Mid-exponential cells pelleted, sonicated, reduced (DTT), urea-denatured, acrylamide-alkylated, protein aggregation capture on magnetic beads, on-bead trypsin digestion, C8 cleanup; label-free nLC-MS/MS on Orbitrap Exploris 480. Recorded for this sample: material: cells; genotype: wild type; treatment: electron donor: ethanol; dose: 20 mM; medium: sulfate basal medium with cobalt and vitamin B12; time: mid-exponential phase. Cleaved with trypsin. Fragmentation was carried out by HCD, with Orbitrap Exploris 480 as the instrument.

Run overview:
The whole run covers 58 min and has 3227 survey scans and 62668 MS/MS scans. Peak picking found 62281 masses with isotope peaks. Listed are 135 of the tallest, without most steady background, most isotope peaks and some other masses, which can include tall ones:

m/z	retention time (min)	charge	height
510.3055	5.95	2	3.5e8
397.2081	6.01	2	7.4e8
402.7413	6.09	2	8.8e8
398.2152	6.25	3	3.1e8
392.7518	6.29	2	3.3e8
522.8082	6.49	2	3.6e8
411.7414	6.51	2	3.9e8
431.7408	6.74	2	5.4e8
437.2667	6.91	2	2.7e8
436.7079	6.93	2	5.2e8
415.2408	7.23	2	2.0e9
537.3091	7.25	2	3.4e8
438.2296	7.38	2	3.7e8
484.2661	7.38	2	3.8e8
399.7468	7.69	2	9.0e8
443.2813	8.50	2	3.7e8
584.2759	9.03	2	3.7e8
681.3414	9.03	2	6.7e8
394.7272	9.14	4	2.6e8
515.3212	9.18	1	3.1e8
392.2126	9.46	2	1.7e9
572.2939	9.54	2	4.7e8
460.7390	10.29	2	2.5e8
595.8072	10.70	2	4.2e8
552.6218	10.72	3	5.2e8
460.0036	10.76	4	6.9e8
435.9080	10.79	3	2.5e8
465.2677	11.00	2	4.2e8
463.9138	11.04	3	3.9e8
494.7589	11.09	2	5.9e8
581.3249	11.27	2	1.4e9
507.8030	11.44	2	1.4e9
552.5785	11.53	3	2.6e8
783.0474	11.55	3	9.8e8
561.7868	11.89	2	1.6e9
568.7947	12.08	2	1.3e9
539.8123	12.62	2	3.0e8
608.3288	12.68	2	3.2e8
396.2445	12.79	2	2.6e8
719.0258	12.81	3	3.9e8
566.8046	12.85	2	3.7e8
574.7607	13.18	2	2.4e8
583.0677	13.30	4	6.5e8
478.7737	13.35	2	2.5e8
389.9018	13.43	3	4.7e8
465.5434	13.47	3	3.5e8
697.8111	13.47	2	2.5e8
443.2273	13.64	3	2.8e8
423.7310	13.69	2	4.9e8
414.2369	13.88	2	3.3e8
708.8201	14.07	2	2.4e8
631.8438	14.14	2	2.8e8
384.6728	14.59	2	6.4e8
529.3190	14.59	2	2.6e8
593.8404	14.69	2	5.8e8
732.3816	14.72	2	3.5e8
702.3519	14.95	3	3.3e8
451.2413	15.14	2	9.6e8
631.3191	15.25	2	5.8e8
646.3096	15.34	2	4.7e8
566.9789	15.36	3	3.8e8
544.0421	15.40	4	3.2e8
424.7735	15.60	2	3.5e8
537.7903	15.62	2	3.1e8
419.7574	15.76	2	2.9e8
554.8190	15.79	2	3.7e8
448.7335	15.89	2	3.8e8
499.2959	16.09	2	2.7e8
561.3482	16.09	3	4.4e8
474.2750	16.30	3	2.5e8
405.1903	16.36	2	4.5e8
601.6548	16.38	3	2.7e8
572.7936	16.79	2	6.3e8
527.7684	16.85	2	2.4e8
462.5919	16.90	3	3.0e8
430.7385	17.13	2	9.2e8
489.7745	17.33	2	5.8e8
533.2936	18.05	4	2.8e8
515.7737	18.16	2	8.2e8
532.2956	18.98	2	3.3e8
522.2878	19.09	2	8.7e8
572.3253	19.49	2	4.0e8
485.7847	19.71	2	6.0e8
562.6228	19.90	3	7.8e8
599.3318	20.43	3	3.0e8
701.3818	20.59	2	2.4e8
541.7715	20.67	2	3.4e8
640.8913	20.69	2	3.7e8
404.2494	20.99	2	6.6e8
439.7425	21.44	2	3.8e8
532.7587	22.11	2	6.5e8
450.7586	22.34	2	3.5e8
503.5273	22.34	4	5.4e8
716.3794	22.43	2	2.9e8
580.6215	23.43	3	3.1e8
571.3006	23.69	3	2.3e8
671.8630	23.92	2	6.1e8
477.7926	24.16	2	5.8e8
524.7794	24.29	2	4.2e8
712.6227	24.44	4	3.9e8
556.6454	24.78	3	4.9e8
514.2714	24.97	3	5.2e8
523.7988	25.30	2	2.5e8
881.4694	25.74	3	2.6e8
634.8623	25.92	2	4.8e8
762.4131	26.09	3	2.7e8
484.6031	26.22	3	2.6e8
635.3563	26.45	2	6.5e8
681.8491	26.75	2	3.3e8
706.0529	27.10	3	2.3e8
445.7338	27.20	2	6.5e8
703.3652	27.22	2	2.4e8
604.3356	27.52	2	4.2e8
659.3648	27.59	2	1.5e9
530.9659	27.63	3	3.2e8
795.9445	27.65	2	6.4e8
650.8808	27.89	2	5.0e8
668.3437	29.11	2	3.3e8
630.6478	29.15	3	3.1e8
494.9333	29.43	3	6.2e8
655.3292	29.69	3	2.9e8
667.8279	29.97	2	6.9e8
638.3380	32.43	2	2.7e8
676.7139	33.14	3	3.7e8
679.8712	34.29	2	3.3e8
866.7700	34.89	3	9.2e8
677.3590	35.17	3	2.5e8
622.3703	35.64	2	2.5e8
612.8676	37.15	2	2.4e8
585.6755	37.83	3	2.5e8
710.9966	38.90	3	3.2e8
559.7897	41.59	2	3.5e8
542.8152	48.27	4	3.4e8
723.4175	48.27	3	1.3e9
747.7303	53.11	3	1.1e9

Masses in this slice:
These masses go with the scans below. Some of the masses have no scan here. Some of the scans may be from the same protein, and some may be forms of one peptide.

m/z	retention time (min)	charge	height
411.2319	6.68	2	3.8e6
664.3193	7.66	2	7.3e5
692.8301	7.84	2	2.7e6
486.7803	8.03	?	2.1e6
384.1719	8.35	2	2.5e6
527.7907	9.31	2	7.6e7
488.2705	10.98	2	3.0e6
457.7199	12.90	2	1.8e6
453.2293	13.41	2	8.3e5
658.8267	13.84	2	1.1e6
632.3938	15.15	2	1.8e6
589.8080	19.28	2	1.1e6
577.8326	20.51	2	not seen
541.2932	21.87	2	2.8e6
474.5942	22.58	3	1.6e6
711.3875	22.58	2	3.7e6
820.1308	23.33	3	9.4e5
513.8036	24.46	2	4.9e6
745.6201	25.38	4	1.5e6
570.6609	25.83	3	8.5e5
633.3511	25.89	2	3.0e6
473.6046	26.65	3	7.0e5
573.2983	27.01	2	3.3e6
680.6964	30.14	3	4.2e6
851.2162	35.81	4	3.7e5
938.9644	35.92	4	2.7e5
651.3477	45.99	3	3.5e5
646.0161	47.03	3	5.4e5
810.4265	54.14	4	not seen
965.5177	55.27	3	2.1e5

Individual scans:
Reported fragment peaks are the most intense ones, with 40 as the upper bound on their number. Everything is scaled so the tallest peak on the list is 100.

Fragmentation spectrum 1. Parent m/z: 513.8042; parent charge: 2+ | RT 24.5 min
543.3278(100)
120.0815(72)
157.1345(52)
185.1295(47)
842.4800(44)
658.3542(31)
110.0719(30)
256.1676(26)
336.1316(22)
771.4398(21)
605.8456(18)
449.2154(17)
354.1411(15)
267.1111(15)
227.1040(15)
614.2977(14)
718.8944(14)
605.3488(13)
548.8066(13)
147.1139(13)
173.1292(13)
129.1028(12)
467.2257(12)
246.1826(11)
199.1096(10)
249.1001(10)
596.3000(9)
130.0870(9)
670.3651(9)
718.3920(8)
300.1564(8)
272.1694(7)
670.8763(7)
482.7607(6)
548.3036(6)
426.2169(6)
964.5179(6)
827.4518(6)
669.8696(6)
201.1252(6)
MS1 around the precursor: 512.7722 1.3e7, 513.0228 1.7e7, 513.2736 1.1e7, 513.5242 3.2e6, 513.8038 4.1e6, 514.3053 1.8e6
Possible sequences:
* ALALDPALSR: 0.90
Source protein: Uncharacterized protein (C3Y92_05035, A0A4P6HZ39, Solidesulfovibrio carbinolicus)
Peak annotations: 543.3278 y5 | 157.1345 a2 | 185.1295 b2 | 842.4800 y8 | 658.3542 y6 | 256.1676 b3 | 771.4398 y7 | 173.1292 internal LS-CO | 300.1564 internal ALD | 272.1694 y5^2+ | 201.1252 internal LS

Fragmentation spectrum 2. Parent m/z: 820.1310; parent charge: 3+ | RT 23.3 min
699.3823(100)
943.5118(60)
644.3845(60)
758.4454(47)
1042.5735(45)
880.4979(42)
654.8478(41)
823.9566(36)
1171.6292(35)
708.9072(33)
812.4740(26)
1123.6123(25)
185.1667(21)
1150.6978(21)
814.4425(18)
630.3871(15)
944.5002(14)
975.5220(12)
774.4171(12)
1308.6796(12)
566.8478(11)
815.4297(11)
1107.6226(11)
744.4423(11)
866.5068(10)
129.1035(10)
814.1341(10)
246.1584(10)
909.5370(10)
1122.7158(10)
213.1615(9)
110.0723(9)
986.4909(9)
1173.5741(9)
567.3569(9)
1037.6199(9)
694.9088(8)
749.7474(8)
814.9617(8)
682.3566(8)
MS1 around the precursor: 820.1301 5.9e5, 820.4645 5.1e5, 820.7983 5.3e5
Possible sequences:
* VITGVRPGEKIHEVMIPLNEAR: 0.90
Source protein: UDP-N-acetylglucosamine 4,6-dehydratase (Inverting) (pseB, A0A4P6HQN5, Solidesulfovibrio carbinolicus)
Peak annotations: 699.3823 y6 | 943.5118 y8 | 644.3845 b12^2+ | 758.4454 b14^2+ | 1042.5735 y9 | 880.4979 b16^2+ | 654.8478 y11^2+ | 823.9566 b15^2+ | 1171.6292 y10 | 708.9072 b13^2+ | 812.4740 y7 | 1123.6123 y20^2+ | 185.1667 a2 | 1150.6978 b11 | 814.4425 p-NH3^3+ | 1308.6796 y11 | 566.8478 b11-H2O^2+ | 814.1341 p-H2O^3+ | 246.1584 y2 | 909.5370 b9 | 1122.7158 a11 | 213.1615 b2 | 110.0723 immonium H | 1037.6199 b10 | 814.9617 b15-H2O^2+ | 682.3566 y6-NH3

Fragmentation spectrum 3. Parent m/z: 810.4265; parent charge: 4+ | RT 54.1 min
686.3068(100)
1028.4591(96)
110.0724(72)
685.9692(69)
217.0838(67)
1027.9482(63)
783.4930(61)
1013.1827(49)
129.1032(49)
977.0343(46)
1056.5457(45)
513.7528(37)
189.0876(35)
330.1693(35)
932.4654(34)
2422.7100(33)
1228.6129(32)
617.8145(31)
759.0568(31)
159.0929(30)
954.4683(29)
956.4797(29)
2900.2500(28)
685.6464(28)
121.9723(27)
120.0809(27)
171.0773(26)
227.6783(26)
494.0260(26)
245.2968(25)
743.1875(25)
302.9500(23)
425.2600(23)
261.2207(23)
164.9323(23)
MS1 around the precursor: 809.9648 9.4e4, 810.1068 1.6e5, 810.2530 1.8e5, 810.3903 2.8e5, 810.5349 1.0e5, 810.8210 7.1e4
Possible sequences: no peptide assigned

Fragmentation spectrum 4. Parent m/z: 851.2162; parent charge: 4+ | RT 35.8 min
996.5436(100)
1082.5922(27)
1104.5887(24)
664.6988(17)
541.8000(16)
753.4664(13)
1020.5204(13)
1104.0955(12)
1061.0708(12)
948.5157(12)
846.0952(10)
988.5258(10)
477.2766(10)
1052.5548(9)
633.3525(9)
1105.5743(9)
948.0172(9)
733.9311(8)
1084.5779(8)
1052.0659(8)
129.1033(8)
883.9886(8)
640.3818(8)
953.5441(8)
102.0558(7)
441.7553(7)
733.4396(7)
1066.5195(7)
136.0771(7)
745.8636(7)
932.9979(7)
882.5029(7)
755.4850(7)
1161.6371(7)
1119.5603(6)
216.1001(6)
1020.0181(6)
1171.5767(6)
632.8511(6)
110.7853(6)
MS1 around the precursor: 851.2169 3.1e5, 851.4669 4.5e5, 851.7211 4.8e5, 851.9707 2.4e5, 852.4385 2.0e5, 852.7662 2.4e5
Possible sequences: no reliable match

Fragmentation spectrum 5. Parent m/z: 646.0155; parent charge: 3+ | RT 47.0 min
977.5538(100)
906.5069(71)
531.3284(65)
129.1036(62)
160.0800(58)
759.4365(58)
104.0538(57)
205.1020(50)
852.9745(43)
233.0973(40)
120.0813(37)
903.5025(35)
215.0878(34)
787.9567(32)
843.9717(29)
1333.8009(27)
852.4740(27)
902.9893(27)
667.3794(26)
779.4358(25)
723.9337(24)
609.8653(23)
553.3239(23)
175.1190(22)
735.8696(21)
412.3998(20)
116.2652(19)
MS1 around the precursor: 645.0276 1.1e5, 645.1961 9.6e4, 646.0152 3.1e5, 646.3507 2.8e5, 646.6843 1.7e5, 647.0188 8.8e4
Possible sequences:
* MTEQLDLKAFLDALATR: 0.99
Source protein: Chemotaxis protein CheX (C3Y92_13125, A0A4P6HN04, Solidesulfovibrio carbinolicus)
Peak annotations: 977.5538 y9 | 906.5069 y8 | 531.3284 y5 | 759.4365 y7 | 104.0538 immonium M | 205.1020 a2 | 852.9745 y15^2+ isotope | 233.0973 b2 | 120.0813 immonium F | 215.0878 b2-H2O | 787.9567 y14^2+ | 843.9717 y15-NH3^2+ | 852.4740 y15^2+ | 902.9893 y16^2+ | 667.3794 y12^2+ | 779.4358 y14-NH3^2+ | 723.9337 y13^2+ | 609.8653 y11^2+ | 553.3239 y10^2+ | 175.1190 y1

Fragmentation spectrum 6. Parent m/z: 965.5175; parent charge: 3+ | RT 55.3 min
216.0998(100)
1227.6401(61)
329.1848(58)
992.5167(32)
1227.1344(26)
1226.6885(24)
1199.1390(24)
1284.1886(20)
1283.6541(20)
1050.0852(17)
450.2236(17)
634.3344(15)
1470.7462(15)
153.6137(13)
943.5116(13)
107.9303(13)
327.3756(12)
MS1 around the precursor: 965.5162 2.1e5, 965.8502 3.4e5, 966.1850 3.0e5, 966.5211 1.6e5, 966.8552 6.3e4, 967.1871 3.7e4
Possible sequences:
* TNILGGQNIVETAIDEGVSHVLALSTDK: 0.90
Source protein: UDP-N-acetylglucosamine 4,6-dehydratase (Inverting) (pseB, A0A4P6HQN5, Solidesulfovibrio carbinolicus)
Peak annotations: 216.0998 b2 | 1227.6401 y24^2+ isotope | 329.1848 b3 | 992.5167 y19^2+ | 1227.1344 y24^2+ | 1226.6885 y12 | 1283.6541 y25^2+ | 450.2236 y4 | 634.3344 y6 | 1470.7462 y14

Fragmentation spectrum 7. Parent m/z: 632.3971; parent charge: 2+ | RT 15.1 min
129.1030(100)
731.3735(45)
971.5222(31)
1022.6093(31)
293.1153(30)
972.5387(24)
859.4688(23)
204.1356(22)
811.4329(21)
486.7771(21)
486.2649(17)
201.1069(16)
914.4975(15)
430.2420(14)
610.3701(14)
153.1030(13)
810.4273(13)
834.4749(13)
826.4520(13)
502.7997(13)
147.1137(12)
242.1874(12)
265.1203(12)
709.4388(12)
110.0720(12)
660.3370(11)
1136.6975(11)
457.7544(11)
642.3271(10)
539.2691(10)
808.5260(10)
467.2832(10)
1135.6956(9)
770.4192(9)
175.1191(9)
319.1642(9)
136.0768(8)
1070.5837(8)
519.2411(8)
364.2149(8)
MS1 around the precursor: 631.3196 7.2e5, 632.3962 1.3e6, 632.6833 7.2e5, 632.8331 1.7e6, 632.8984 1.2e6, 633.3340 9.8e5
Possible sequences:
* KIDVVVHAAALK: 0.99
Source protein: UDP-N-acetylglucosamine 4,6-dehydratase (Inverting) (pseB, A0A4P6HQN5, Solidesulfovibrio carbinolicus)
Peak annotations: 129.1030 y1-H2O | 1022.6093 y10 | 610.3701 y6 | 502.7997 b10^2+ | 147.1137 y1 | 242.1874 b2 | 709.4388 y7 | 110.0720 immonium H | 1136.6975 y11 isotope | 467.2832 b9^2+ | 1135.6956 y11

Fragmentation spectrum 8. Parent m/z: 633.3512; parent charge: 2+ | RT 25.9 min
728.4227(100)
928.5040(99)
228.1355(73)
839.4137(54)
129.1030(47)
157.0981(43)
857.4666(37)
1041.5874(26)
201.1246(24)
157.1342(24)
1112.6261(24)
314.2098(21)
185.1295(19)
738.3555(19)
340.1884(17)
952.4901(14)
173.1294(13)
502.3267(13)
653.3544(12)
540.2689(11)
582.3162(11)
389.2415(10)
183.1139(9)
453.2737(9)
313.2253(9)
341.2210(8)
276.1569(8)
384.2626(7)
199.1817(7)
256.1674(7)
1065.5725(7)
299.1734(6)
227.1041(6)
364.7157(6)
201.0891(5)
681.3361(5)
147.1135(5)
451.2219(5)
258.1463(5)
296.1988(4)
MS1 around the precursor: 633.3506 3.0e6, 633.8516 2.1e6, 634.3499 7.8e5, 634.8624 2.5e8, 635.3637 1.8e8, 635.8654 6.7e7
Possible sequences:
* SILITGGTGSFGR: 0.90
Source protein: UDP-N-acetylglucosamine 4,6-dehydratase (Inverting) (pseB, A0A4P6HQN5, Solidesulfovibrio carbinolicus)
Peak annotations: 839.4137 y9 | 201.1246 b2 | 314.2098 b3 | 738.3555 y8 | 952.4901 y10 | 173.1294 a2 | 183.1139 b2-H2O | 1065.5725 y11 | 681.3361 y7 | 296.1988 b3-H2O

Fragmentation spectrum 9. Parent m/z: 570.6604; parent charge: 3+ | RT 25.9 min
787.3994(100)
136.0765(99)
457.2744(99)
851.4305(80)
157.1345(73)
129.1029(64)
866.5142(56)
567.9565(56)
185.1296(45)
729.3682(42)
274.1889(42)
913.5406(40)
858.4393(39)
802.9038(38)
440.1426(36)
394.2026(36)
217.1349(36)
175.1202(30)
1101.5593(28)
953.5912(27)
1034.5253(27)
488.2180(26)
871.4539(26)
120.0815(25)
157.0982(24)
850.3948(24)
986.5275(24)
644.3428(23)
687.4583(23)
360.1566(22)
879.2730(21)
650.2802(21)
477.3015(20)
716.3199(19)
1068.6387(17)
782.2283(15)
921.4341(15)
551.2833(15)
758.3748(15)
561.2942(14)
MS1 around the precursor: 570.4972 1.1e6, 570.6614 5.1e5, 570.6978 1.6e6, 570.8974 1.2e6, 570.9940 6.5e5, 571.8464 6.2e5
Possible sequences:
* AIAGETVDPAGLVAAAKR: 0.60
* none of these: 0.40
Source protein: AmmeMemoRadiSam system radical SAM enzyme (amrS, A0A4V0YR18, Solidesulfovibrio carbinolicus), if the peptide is right
Peak annotations: 157.1345 a2 | 185.1296 b2 | 175.1202 y1 | 953.5912 y10 | 477.3015 y10^2+

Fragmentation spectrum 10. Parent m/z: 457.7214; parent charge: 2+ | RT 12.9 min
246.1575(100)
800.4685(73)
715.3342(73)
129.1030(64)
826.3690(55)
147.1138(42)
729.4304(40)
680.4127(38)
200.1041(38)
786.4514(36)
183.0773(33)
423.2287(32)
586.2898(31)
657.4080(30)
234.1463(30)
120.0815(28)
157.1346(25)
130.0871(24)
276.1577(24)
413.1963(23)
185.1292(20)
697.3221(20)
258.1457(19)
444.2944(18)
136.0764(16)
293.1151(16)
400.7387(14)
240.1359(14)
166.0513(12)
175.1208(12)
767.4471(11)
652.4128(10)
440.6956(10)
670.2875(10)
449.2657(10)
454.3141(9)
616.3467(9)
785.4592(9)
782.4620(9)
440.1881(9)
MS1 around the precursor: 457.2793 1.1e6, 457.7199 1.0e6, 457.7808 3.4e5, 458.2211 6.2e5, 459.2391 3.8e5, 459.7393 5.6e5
Possible sequences:
* AQEYFEK: 0.99
Source protein: Uncharacterized protein (C3Y92_05035, A0A4P6HZ39, Solidesulfovibrio carbinolicus)
Peak annotations: 715.3342 y5 | 129.1030 y1-H2O | 826.3690 y6-NH3 | 147.1138 y1 | 200.1041 b2 | 183.0773 b2-NH3 | 423.2287 y3 | 586.2898 y4 | 120.0815 immonium F | 130.0871 y1-NH3 | 276.1577 y2 | 413.1963 y6-H2O^2+ | 697.3221 y5-H2O | 258.1457 y2-H2O | 136.0764 immonium Y | 293.1151 internal EY

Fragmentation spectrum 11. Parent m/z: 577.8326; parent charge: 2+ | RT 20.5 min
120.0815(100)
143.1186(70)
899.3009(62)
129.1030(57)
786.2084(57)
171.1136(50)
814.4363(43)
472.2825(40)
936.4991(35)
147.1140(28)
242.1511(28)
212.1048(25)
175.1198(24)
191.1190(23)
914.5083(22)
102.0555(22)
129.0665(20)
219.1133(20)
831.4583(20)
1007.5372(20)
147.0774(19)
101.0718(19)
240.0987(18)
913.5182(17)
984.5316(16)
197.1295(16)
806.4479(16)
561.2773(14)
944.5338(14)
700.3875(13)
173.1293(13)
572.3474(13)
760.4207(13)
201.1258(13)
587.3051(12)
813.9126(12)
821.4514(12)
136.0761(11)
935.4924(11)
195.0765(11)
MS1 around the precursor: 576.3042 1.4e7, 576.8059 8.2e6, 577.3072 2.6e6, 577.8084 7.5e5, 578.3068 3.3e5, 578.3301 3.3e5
Possible sequences:
* VAAVNLDPVEK: 0.90
Source protein: AmmeMemoRadiSam system radical SAM enzyme (amrS, A0A4V0YR18, Solidesulfovibrio carbinolicus)
Peak annotations: 143.1186 a2 | 129.1030 y1-H2O | 171.1136 b2 | 814.4363 y7 | 472.2825 y4 | 147.1140 y1 | 242.1511 b3 | 102.0555 immonium E | 984.5316 y9 | 700.3875 y6 | 587.3051 y5

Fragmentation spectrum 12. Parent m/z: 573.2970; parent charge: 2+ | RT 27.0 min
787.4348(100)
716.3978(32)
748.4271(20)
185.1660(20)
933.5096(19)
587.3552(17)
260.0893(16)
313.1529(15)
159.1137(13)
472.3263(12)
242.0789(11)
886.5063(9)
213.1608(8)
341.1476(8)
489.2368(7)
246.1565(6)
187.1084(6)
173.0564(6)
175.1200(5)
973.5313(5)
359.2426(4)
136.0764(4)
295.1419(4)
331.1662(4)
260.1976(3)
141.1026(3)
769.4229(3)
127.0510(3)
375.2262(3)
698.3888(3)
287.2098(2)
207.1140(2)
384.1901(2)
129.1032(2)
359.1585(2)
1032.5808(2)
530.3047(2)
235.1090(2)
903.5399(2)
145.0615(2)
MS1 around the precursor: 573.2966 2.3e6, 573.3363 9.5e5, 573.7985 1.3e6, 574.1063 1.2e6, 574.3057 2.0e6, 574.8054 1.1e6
Possible sequences:
* GDSVAEDLLAR: 0.99
Source protein: tRNA nucleotidyltransferase (C3Y92_12900, A0A4P6HM30, Solidesulfovibrio carbinolicus)
Peak annotations: 787.4348 y7 | 716.3978 y6 | 587.3552 y5 | 260.0893 b3 | 159.1137 internal SV-CO | 472.3263 y4 | 242.0789 b3-H2O | 886.5063 y8 | 341.1476 b4-H2O | 246.1565 y2 | 187.1084 internal SV | 173.0564 b2 | 175.1200 y1 | 973.5313 y9 | 359.2426 y3 | 769.4229 y7-H2O | 698.3888 y6-H2O | 359.1585 b4 | 145.0615 a2

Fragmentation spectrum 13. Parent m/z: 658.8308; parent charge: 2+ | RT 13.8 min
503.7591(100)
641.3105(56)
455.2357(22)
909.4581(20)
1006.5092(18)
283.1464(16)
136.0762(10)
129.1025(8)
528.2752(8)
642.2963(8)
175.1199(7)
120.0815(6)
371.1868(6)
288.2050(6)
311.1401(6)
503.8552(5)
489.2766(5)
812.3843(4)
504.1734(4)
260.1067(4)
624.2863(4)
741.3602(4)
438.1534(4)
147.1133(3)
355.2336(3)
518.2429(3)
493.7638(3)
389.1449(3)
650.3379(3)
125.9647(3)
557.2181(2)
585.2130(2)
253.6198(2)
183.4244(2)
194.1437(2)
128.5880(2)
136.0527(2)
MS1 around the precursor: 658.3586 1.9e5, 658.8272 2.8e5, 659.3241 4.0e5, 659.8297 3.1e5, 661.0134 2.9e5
Possible sequences:
* FYPPAHDNLSR: 0.70
* none of these: 0.30
Source protein: Uncharacterized protein (C3Y92_05035, A0A4P6HZ39, Solidesulfovibrio carbinolicus), if the peptide is right
Peak annotations: 503.7591 y9^2+ | 455.2357 y8^2+ | 909.4581 y8 | 1006.5092 y9 | 283.1464 a2 | 136.0762 immonium Y | 175.1199 y1 | 120.0815 immonium F | 371.1868 y6^2+ | 311.1401 b2 | 489.2766 y4 | 741.3602 y6

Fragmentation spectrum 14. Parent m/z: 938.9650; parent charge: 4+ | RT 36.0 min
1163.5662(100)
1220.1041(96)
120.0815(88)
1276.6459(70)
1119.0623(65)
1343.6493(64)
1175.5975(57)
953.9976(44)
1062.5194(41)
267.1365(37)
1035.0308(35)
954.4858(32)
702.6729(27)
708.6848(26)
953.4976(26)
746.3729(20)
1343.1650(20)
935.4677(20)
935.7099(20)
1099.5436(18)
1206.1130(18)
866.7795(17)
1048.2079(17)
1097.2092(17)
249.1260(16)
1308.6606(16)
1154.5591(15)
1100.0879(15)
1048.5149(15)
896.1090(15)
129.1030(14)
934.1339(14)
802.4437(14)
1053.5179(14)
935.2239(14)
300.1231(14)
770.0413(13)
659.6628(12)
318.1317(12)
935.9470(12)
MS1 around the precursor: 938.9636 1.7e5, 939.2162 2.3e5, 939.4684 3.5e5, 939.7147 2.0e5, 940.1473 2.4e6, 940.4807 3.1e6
Possible sequences:
* TSEFFAGTKVPENFEYSSETNTAWLTREELLR: 0.60
* none of these: 0.40
Source protein: UDP-N-acetylglucosamine 4,6-dehydratase (Inverting) (pseB, A0A4P6HQN5, Solidesulfovibrio carbinolicus), if the peptide is right
Peak annotations: 120.0815 immonium F | 1276.6459 b12-H2O | 953.9976 y16^2+ isotope | 1035.0308 y17^2+ | 953.4976 y16^2+ | 1343.1650 y22^2+ | 1099.5436 y18^2+ | 300.1231 b3-H2O | 318.1317 b3

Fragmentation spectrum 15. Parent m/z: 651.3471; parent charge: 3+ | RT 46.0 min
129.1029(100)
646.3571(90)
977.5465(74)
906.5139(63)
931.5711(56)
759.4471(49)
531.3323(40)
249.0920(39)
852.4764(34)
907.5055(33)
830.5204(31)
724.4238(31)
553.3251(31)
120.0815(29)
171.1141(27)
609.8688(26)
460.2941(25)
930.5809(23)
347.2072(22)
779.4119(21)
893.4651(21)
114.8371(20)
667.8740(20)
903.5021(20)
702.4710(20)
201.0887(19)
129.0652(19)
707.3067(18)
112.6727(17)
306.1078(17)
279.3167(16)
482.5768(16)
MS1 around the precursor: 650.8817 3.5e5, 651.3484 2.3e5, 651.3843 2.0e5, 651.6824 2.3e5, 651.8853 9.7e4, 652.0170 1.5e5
Compared with scan 5, this peptide measures about 15.99 Da heavier. Recurring here: scan 5's y5, y7, y8, y9, y10^2+, y11^2+ and y15^2+. Shifted by that mass: scan 5's b2 to 249.0920.
Possible sequences:
* M(ox)TEQLDLKAFLDALATR: 0.99
Source protein: Chemotaxis protein CheX (C3Y92_13125, A0A4P6HN04, Solidesulfovibrio carbinolicus)
Peak annotations: 646.3571 y6 | 977.5465 y9 | 906.5139 y8 | 759.4471 y7 | 531.3323 y5 | 249.0920 b2 | 852.4764 y15^2+ | 553.3251 y10^2+ | 120.0815 immonium F | 609.8688 y11^2+ | 460.2941 y4 | 347.2072 y3

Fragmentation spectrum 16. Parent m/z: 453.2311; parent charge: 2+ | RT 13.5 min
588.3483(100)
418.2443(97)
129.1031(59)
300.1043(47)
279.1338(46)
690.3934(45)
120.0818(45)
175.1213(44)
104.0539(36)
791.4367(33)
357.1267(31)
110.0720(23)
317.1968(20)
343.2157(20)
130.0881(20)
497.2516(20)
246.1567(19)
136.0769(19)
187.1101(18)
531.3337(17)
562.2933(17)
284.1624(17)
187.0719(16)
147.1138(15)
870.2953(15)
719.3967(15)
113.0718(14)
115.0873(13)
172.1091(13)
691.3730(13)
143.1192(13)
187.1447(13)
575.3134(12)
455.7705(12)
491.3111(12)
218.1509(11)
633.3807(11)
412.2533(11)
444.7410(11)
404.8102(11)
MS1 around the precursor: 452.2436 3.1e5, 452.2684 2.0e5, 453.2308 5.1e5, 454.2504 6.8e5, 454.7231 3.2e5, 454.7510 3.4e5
Possible sequences:
* EGMGLTAAR: 0.99
Source protein: AmmeMemoRadiSam system radical SAM enzyme (amrS, A0A4V0YR18, Solidesulfovibrio carbinolicus)
Peak annotations: 588.3483 y6 | 418.2443 y4 | 300.1043 b3-H2O | 175.1213 y1 | 104.0539 immonium M | 357.1267 b4-H2O | 317.1968 y3 | 246.1567 y2 | 531.3337 y5 | 187.0719 b2 | 719.3967 y7

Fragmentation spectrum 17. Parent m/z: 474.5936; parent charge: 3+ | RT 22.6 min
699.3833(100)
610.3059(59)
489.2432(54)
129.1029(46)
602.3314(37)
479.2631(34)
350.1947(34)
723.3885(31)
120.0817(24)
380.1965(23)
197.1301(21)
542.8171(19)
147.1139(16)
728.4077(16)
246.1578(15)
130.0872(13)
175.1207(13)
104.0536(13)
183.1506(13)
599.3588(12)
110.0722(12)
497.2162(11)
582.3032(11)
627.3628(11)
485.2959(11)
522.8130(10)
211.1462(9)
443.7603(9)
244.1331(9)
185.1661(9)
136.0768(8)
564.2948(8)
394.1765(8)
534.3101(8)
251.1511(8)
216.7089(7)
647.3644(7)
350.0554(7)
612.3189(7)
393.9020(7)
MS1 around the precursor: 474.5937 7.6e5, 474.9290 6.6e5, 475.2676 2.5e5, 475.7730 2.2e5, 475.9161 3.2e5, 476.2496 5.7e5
Possible sequences:
* IHEVMIPLNEAR: 0.99
Source protein: UDP-N-acetylglucosamine 4,6-dehydratase (Inverting) (pseB, A0A4P6HQN5, Solidesulfovibrio carbinolicus)
Peak annotations: 699.3833 y6 | 610.3059 b5 | 489.2432 y4 | 602.3314 y5 | 479.2631 b4 | 350.1947 y6^2+ | 723.3885 b6 | 380.1965 b3 | 246.1578 y2 | 175.1207 y1 | 104.0536 immonium M | 183.1506 internal IP-CO | 110.0722 immonium H | 211.1462 internal IP | 251.1511 b2

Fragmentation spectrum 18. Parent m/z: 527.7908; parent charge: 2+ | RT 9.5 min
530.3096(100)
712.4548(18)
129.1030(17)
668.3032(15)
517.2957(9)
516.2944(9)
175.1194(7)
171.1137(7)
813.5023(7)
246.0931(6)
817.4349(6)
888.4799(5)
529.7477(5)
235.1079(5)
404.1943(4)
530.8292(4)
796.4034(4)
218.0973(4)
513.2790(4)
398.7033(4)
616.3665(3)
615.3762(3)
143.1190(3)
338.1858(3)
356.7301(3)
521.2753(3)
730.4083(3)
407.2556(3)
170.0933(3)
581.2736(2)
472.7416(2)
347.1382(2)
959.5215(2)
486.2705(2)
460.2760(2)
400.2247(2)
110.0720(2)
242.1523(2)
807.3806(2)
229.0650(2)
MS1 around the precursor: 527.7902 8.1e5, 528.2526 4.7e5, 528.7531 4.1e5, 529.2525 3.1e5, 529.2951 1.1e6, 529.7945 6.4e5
Possible sequences:
* AVGEAPAAAAAR: 0.45
* none of these: 0.55
Source protein: ABC transporter permease (C3Y92_18830, A0A4P6HSR5, Solidesulfovibrio carbinolicus), if the peptide is right
Peak annotations: 530.3096 y6 | 175.1194 y1 | 171.1137 b2 | 513.2790 y6-NH3 | 143.1190 a2

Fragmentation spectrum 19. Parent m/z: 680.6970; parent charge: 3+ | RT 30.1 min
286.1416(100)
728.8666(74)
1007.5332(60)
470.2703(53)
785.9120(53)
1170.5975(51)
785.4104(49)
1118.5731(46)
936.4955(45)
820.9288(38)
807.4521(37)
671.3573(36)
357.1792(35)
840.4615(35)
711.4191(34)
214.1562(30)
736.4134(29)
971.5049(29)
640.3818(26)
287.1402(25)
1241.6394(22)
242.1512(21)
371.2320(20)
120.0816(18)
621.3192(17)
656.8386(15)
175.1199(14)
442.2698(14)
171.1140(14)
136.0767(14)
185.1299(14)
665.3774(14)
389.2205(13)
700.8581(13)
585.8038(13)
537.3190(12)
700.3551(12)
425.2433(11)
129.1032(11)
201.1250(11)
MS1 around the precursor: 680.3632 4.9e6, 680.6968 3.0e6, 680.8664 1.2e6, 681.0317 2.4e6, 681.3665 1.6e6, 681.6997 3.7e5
Possible sequences:
* LGDLALGSAAYAEAAQAYKR isolated at M+1: 0.99
Source protein: Uncharacterized protein (C3Y92_05035, A0A4P6HZ39, Solidesulfovibrio carbinolicus)
Peak annotations: 286.1416 b3 | 728.8666 y14^2+ | 1007.5332 y9 | 785.9120 y15^2+ isotope | 1170.5975 y10 | 785.4104 y15^2+ | 936.4955 y8 | 820.9288 y16^2+ | 807.4521 y7 | 357.1792 internal GDLA | 736.4134 y6 | 1241.6394 y11 | 242.1512 internal ALG | 621.3192 y11^2+ | 656.8386 y12^2+ | 175.1199 y1 | 171.1140 b2 | 136.0767 immonium Y | 185.1299 internal LA | 665.3774 y5 | 700.8581 y13^2+ isotope | 585.8038 y10^2+ | 537.3190 y4 | 700.3551 y13^2+

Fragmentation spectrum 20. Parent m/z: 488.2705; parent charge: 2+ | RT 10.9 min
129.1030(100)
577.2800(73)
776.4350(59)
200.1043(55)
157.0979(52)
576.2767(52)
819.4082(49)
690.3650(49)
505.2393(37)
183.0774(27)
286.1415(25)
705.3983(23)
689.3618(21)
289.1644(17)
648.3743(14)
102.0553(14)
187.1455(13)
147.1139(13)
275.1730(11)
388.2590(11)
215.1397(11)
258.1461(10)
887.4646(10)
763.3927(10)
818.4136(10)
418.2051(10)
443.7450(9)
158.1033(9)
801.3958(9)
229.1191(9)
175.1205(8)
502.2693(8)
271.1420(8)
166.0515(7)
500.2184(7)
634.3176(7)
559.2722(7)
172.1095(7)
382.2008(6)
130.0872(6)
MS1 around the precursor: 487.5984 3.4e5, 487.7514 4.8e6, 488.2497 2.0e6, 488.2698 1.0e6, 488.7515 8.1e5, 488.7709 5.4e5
Possible sequences:
* AQAGPYLQK: 0.99
Source protein: Uncharacterized protein (C3Y92_05035, A0A4P6HZ39, Solidesulfovibrio carbinolicus)
Peak annotations: 129.1030 y1-H2O | 776.4350 y7 | 200.1043 b2 | 183.0774 b2-NH3 | 705.3983 y6 | 648.3743 y5 | 147.1139 y1 | 275.1730 y2 | 388.2590 y3 | 258.1461 y2-NH3 | 887.4646 y8-NH3 | 502.2693 internal PYLQ | 271.1420 b3 | 172.1095 a2 | 130.0872 y1-NH3
Apparently also in the isolation window: GVELASEGGR (2+, m/z 487.75): 157.0979 b2 | 175.1205 y1 | 286.1415 b3 | 289.1644 y3 | 418.2051 y4 | 505.2393 y5 | 576.2767 y6 | 689.3618 y7

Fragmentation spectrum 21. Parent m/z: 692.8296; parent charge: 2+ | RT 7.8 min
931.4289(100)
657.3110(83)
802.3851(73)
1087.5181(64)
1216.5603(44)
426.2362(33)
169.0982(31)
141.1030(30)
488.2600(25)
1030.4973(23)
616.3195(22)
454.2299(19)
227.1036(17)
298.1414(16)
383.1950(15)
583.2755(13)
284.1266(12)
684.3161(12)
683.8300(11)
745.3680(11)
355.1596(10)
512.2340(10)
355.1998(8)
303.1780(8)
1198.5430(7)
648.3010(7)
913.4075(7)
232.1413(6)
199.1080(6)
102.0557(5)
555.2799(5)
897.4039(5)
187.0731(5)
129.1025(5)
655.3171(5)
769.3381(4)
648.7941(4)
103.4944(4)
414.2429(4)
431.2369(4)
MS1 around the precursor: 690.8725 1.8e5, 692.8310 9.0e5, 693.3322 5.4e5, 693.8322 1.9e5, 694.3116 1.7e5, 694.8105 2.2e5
Possible sequences:
* APEGVEGEQGQARG: 0.99
Source protein: tRNA nucleotidyltransferase (C3Y92_12900, A0A4P6HM30, Solidesulfovibrio carbinolicus)
Peak annotations: 931.4289 y9 | 657.3110 y13^2+ | 802.3851 y8 | 1087.5181 y11 | 1216.5603 y12 | 426.2362 a5 | 169.0982 b2 | 141.1030 a2 | 488.2600 y5 | 1030.4973 y10 | 616.3195 y6 | 454.2299 b5 | 227.1036 internal PE | 298.1414 b3 | 383.1950 internal PEGV | 583.2755 b6 | 284.1266 internal PEG | 684.3161 p-NH3^2+ | 683.8300 p-H2O^2+ | 745.3680 y7 | 355.1596 b4 | 512.2340 internal PEGVE | 303.1780 y3 | 1198.5430 y12-H2O | 648.3010 y13-H2O^2+ | 232.1413 y2 | 199.1080 internal PE-CO | 102.0557 immonium E | 555.2799 a6 | 897.4039 b9 | 187.0731 internal EG | 655.3171 b13^2+ | 769.3381 b8 | 648.7941 y13-NH3^2+ | 431.2369 y4

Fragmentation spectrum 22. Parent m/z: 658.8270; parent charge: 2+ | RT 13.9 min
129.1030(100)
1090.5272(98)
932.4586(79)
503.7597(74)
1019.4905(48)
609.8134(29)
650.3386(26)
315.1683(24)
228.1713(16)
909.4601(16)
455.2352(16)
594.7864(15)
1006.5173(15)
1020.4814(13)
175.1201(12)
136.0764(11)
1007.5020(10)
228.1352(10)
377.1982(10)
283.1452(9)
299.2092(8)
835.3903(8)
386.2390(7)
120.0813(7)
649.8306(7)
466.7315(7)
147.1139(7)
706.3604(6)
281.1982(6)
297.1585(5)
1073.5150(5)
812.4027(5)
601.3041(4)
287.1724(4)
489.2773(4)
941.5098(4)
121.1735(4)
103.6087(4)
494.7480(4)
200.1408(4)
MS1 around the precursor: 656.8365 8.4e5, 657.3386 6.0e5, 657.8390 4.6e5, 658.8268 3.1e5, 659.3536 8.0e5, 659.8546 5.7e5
Possible sequences:
* FYPPAHDNLSR: 0.90
Source protein: Uncharacterized protein (C3Y92_05035, A0A4P6HZ39, Solidesulfovibrio carbinolicus)
Peak annotations: 503.7597 y9^2+ | 315.1683 internal NLS | 909.4601 y8 | 455.2352 y8^2+ | 1006.5173 y9 | 175.1201 y1 | 136.0764 immonium Y | 283.1452 a2 | 120.0813 immonium F | 649.8306 p-H2O^2+ | 297.1585 internal NLS-H2O | 812.4027 y7 | 489.2773 y4 | 494.7480 y9-H2O^2+

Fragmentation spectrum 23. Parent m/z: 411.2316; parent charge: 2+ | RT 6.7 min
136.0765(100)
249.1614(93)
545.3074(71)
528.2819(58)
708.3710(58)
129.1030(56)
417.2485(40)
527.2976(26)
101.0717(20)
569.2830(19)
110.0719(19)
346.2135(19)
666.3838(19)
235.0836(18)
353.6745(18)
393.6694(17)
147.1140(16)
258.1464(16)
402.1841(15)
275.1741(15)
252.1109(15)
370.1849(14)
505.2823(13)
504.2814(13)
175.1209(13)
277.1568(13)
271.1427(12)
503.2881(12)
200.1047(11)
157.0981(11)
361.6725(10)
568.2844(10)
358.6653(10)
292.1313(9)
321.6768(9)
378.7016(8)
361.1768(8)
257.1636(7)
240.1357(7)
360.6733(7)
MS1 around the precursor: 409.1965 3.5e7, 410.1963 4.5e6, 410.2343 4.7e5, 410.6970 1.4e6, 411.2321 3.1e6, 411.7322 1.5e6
Possible sequences:
* LYQAAQK: 0.99
Source protein: Uncharacterized protein (C3Y92_05035, A0A4P6HZ39, Solidesulfovibrio carbinolicus)
Peak annotations: 136.0765 immonium Y | 249.1614 a2 | 545.3074 y5 | 528.2819 y5-NH3 | 708.3710 y6 | 129.1030 y1-H2O | 417.2485 y4 | 101.0717 immonium Q | 346.2135 y3 | 147.1140 y1 | 258.1464 y2-NH3 | 275.1741 y2 | 277.1568 b2 | 271.1427 internal QAA | 200.1047 internal QA | 292.1313 internal YQ | 257.1636 y2-H2O

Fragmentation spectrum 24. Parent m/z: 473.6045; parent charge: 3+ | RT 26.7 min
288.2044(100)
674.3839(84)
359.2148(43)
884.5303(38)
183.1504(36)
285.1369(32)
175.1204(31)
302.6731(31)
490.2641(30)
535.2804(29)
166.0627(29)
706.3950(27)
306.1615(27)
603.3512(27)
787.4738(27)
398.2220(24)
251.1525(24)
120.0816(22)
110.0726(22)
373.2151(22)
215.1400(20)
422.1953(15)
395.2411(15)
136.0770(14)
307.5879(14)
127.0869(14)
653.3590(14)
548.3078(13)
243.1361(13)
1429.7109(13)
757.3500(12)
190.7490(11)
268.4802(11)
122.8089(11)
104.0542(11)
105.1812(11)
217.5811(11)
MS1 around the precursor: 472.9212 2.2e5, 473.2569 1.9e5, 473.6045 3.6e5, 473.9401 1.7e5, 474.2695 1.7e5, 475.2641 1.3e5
Possible sequences:
* LHFHPLALSDLR: 0.99
Source protein: tRNA nucleotidyltransferase (C3Y92_12900, A0A4P6HM30, Solidesulfovibrio carbinolicus)
Peak annotations: 288.2044 y2 | 674.3839 y6 | 884.5303 y8 | 285.1369 internal HF | 175.1204 y1 | 490.2641 y4 | 535.2804 b4 | 603.3512 y5 | 787.4738 y7 | 398.2220 b3 | 251.1525 b2 | 120.0816 immonium F | 110.0726 immonium H | 373.2151 b6^2+ | 422.1953 internal HFH | 653.3590 y11^2+

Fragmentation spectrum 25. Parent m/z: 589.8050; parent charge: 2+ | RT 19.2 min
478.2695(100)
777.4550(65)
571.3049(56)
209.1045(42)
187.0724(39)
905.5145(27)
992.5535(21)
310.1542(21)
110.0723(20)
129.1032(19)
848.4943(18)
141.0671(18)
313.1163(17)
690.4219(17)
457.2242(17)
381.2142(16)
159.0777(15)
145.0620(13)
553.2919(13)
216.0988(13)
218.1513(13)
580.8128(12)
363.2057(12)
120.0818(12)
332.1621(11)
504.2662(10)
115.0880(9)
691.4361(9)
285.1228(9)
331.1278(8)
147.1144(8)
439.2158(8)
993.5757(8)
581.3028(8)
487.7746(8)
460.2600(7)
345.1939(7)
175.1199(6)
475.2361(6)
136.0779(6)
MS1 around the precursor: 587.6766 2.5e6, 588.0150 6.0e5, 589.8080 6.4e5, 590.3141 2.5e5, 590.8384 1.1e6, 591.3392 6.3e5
Possible sequences:
* ADSGASVLPYAK: 0.90
Source protein: tRNA nucleotidyltransferase (C3Y92_12900, A0A4P6HM30, Solidesulfovibrio carbinolicus)
Peak annotations: 478.2695 y4 | 777.4550 y7 | 187.0724 b2 | 905.5145 y9 | 992.5535 y10 | 129.1032 y1-H2O | 848.4943 y8 | 313.1163 b4-H2O | 690.4219 y6 | 381.2142 y3 | 159.0777 a2 | 145.0620 internal SG | 216.0988 internal SGA | 218.1513 y2 | 363.2057 y3-H2O | 332.1621 internal PYA | 331.1278 b4 | 147.1144 y1 | 487.7746 y10-H2O^2+ | 460.2600 y4-H2O | 136.0779 immonium Y

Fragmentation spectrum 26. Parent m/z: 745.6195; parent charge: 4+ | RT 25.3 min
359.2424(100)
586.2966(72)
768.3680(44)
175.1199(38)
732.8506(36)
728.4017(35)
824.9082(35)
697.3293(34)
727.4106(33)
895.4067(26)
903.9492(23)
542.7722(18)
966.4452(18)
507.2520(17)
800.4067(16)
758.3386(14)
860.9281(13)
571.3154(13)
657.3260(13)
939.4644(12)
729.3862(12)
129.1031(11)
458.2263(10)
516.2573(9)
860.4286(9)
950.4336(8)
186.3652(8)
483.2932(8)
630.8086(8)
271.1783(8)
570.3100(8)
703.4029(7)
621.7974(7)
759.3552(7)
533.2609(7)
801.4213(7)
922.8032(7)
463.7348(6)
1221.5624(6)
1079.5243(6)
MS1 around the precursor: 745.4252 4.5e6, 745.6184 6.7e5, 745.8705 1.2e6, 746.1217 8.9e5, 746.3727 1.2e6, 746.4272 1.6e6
Possible sequences:
* TSSKEPVASGSAASAIAAGDAALAHGDPGEAGR: 0.99
Source protein: Uncharacterized protein (C3Y92_05035, A0A4P6HZ39, Solidesulfovibrio carbinolicus)
Peak annotations: 586.2966 y6 | 768.3680 y17^2+ | 175.1199 y1 | 732.8506 y16^2+ | 824.9082 y18^2+ | 697.3293 y15^2+ | 895.4067 y9 | 903.9492 y20^2+ | 542.7722 b12-H2O^2+ | 966.4452 y10 | 507.2520 b11-H2O^2+ | 758.3386 y8 | 860.9281 y19^2+ isotope | 657.3260 b15-H2O^2+ | 939.4644 y21^2+ | 729.3862 b7 | 516.2573 b11^2+ | 860.4286 y19^2+ | 630.8086 b14^2+ | 621.7974 b14-H2O^2+ | 759.3552 y17-H2O^2+ | 533.2609 b5 | 463.7348 b10-H2O^2+ | 1079.5243 y11

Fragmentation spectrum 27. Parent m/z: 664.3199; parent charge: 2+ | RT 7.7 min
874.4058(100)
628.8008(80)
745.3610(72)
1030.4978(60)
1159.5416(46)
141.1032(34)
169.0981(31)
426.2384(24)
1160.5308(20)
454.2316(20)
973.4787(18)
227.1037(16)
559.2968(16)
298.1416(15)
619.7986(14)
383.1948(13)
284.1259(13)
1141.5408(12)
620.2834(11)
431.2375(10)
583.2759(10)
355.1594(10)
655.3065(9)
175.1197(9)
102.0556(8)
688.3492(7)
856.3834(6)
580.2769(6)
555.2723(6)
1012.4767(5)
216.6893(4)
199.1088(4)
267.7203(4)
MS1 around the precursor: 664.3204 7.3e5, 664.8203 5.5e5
Compared with scan 21, this peptide measures about 57.02 Da lighter. Shared peaks include that scan's b2, b3, b4, b5 and b6. Shifted by that mass: scan 21's y2 to 175.1197 (y1 here), y5 to 431.2375 (y4 here), y6 to 559.2968 (y5 here), y8 to 745.3610 (y7 here), y9 to 874.4058 (y8 here).
Possible sequences:
* APEGVEGEQGQAR: 0.99
Source protein: tRNA nucleotidyltransferase (C3Y92_12900, A0A4P6HM30, Solidesulfovibrio carbinolicus)
Peak annotations: 874.4058 y8 | 628.8008 y12^2+ | 745.3610 y7 | 1030.4978 y10 | 1159.5416 y11 | 141.1032 a2 | 169.0981 b2 | 426.2384 a5 | 454.2316 b5 | 973.4787 y9 | 227.1037 internal PE | 559.2968 y5 | 298.1416 b3 | 619.7986 y12-H2O^2+ | 383.1948 internal PEGV | 284.1259 internal PEG | 1141.5408 y11-H2O | 620.2834 y12-NH3^2+ | 431.2375 y4 | 583.2759 b6 | 355.1594 b4 | 175.1197 y1 | 102.0556 immonium E | 580.2769 y11^2+ | 1012.4767 y10-H2O | 199.1088 internal PE-CO

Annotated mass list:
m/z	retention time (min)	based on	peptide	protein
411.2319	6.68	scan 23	LYQAAQK	Uncharacterized protein (A0A4P6HZ39)
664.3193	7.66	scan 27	APEGVEGEQGQAR	tRNA nucleotidyltransferase (A0A4P6HM30)
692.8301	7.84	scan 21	APEGVEGEQGQARG	tRNA nucleotidyltransferase (A0A4P6HM30)
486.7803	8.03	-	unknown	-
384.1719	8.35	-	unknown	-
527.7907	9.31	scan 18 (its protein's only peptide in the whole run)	AVGEAPAAAAAR (only a guess)	ABC transporter permease (A0A4P6HSR5), if the peptide is right (rests on one peptide)
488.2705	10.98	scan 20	AQAGPYLQK	Uncharacterized protein (A0A4P6HZ39)
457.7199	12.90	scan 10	AQEYFEK	Uncharacterized protein (A0A4P6HZ39)
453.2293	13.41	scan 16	EGMGLTAAR	amrS
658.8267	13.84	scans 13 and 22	FYPPAHDNLSR	Uncharacterized protein (A0A4P6HZ39)
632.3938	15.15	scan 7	KIDVVVHAAALK	pseB
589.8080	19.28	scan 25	ADSGASVLPYAK	tRNA nucleotidyltransferase (A0A4P6HM30)
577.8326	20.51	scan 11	VAAVNLDPVEK	amrS
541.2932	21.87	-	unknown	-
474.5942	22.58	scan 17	IHEVMIPLNEAR	pseB
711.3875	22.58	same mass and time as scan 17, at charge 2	IHEVMIPLNEAR	pseB
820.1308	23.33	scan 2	VITGVRPGEKIHEVMIPLNEAR	pseB
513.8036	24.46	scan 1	ALALDPALSR	Uncharacterized protein (A0A4P6HZ39)
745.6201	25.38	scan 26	TSSKEPVASGSAASAIAAGDAALAHGDPGEAGR	Uncharacterized protein (A0A4P6HZ39)
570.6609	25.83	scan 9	AIAGETVDPAGLVAAAKR (uncertain)	amrS, if the peptide is right
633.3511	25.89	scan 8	SILITGGTGSFGR	pseB
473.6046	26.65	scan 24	LHFHPLALSDLR	tRNA nucleotidyltransferase (A0A4P6HM30)
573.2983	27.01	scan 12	GDSVAEDLLAR	tRNA nucleotidyltransferase (A0A4P6HM30)
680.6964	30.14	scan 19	LGDLALGSAAYAEAAQAYKR isolated at M+1	Uncharacterized protein (A0A4P6HZ39)
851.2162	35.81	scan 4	unknown	-
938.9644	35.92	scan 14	TSEFFAGTKVPENFEYSSETNTAWLTREELLR (uncertain)	pseB, if the peptide is right
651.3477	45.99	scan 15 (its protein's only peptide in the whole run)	M(ox)TEQLDLKAFLDALATR	Chemotaxis protein CheX (A0A4P6HN04) (rests on one peptide)
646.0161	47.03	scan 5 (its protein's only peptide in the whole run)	MTEQLDLKAFLDALATR	Chemotaxis protein CheX (A0A4P6HN04) (rests on one peptide)
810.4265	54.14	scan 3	unknown	-
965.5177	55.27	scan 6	TNILGGQNIVETAIDEGVSHVLALSTDK	pseB

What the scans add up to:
- Scans 1, 10, 19, 20, 22, 23 and 26: 7 peptides of Uncharacterized protein (C3Y92_05035, A0A4P6HZ39, Solidesulfovibrio carbinolicus). These scans cover residues 40-79, 91-110, 136-154, 268-274 and 282-292 of its 483 residues. Scan 13 may belong here too.
- Scans 2, 6, 7, 8 and 17: 5 peptides of UDP-N-acetylglucosamine 4,6-dehydratase (Inverting) (pseB, A0A4P6HQN5, Solidesulfovibrio carbinolicus). These scans cover residues 6-18, 77-88, 103-130 and 248-269 of its 326 residues. Scan 14 may belong here too.
- Scans 11 and 16: 2 peptides of AmmeMemoRadiSam system radical SAM enzyme (amrS, A0A4V0YR18, Solidesulfovibrio carbinolicus). These scans cover residues 52-62 and 311-319 of its 338 residues. Scan 9 may belong here too.
- Scans 12, 21, 24, 25 and 27: 5 peptides of tRNA nucleotidyltransferase (C3Y92_12900, A0A4P6HM30, Solidesulfovibrio carbinolicus). These scans cover residues 63-73, 92-103, 323-334 and 378-391 of its 391 residues.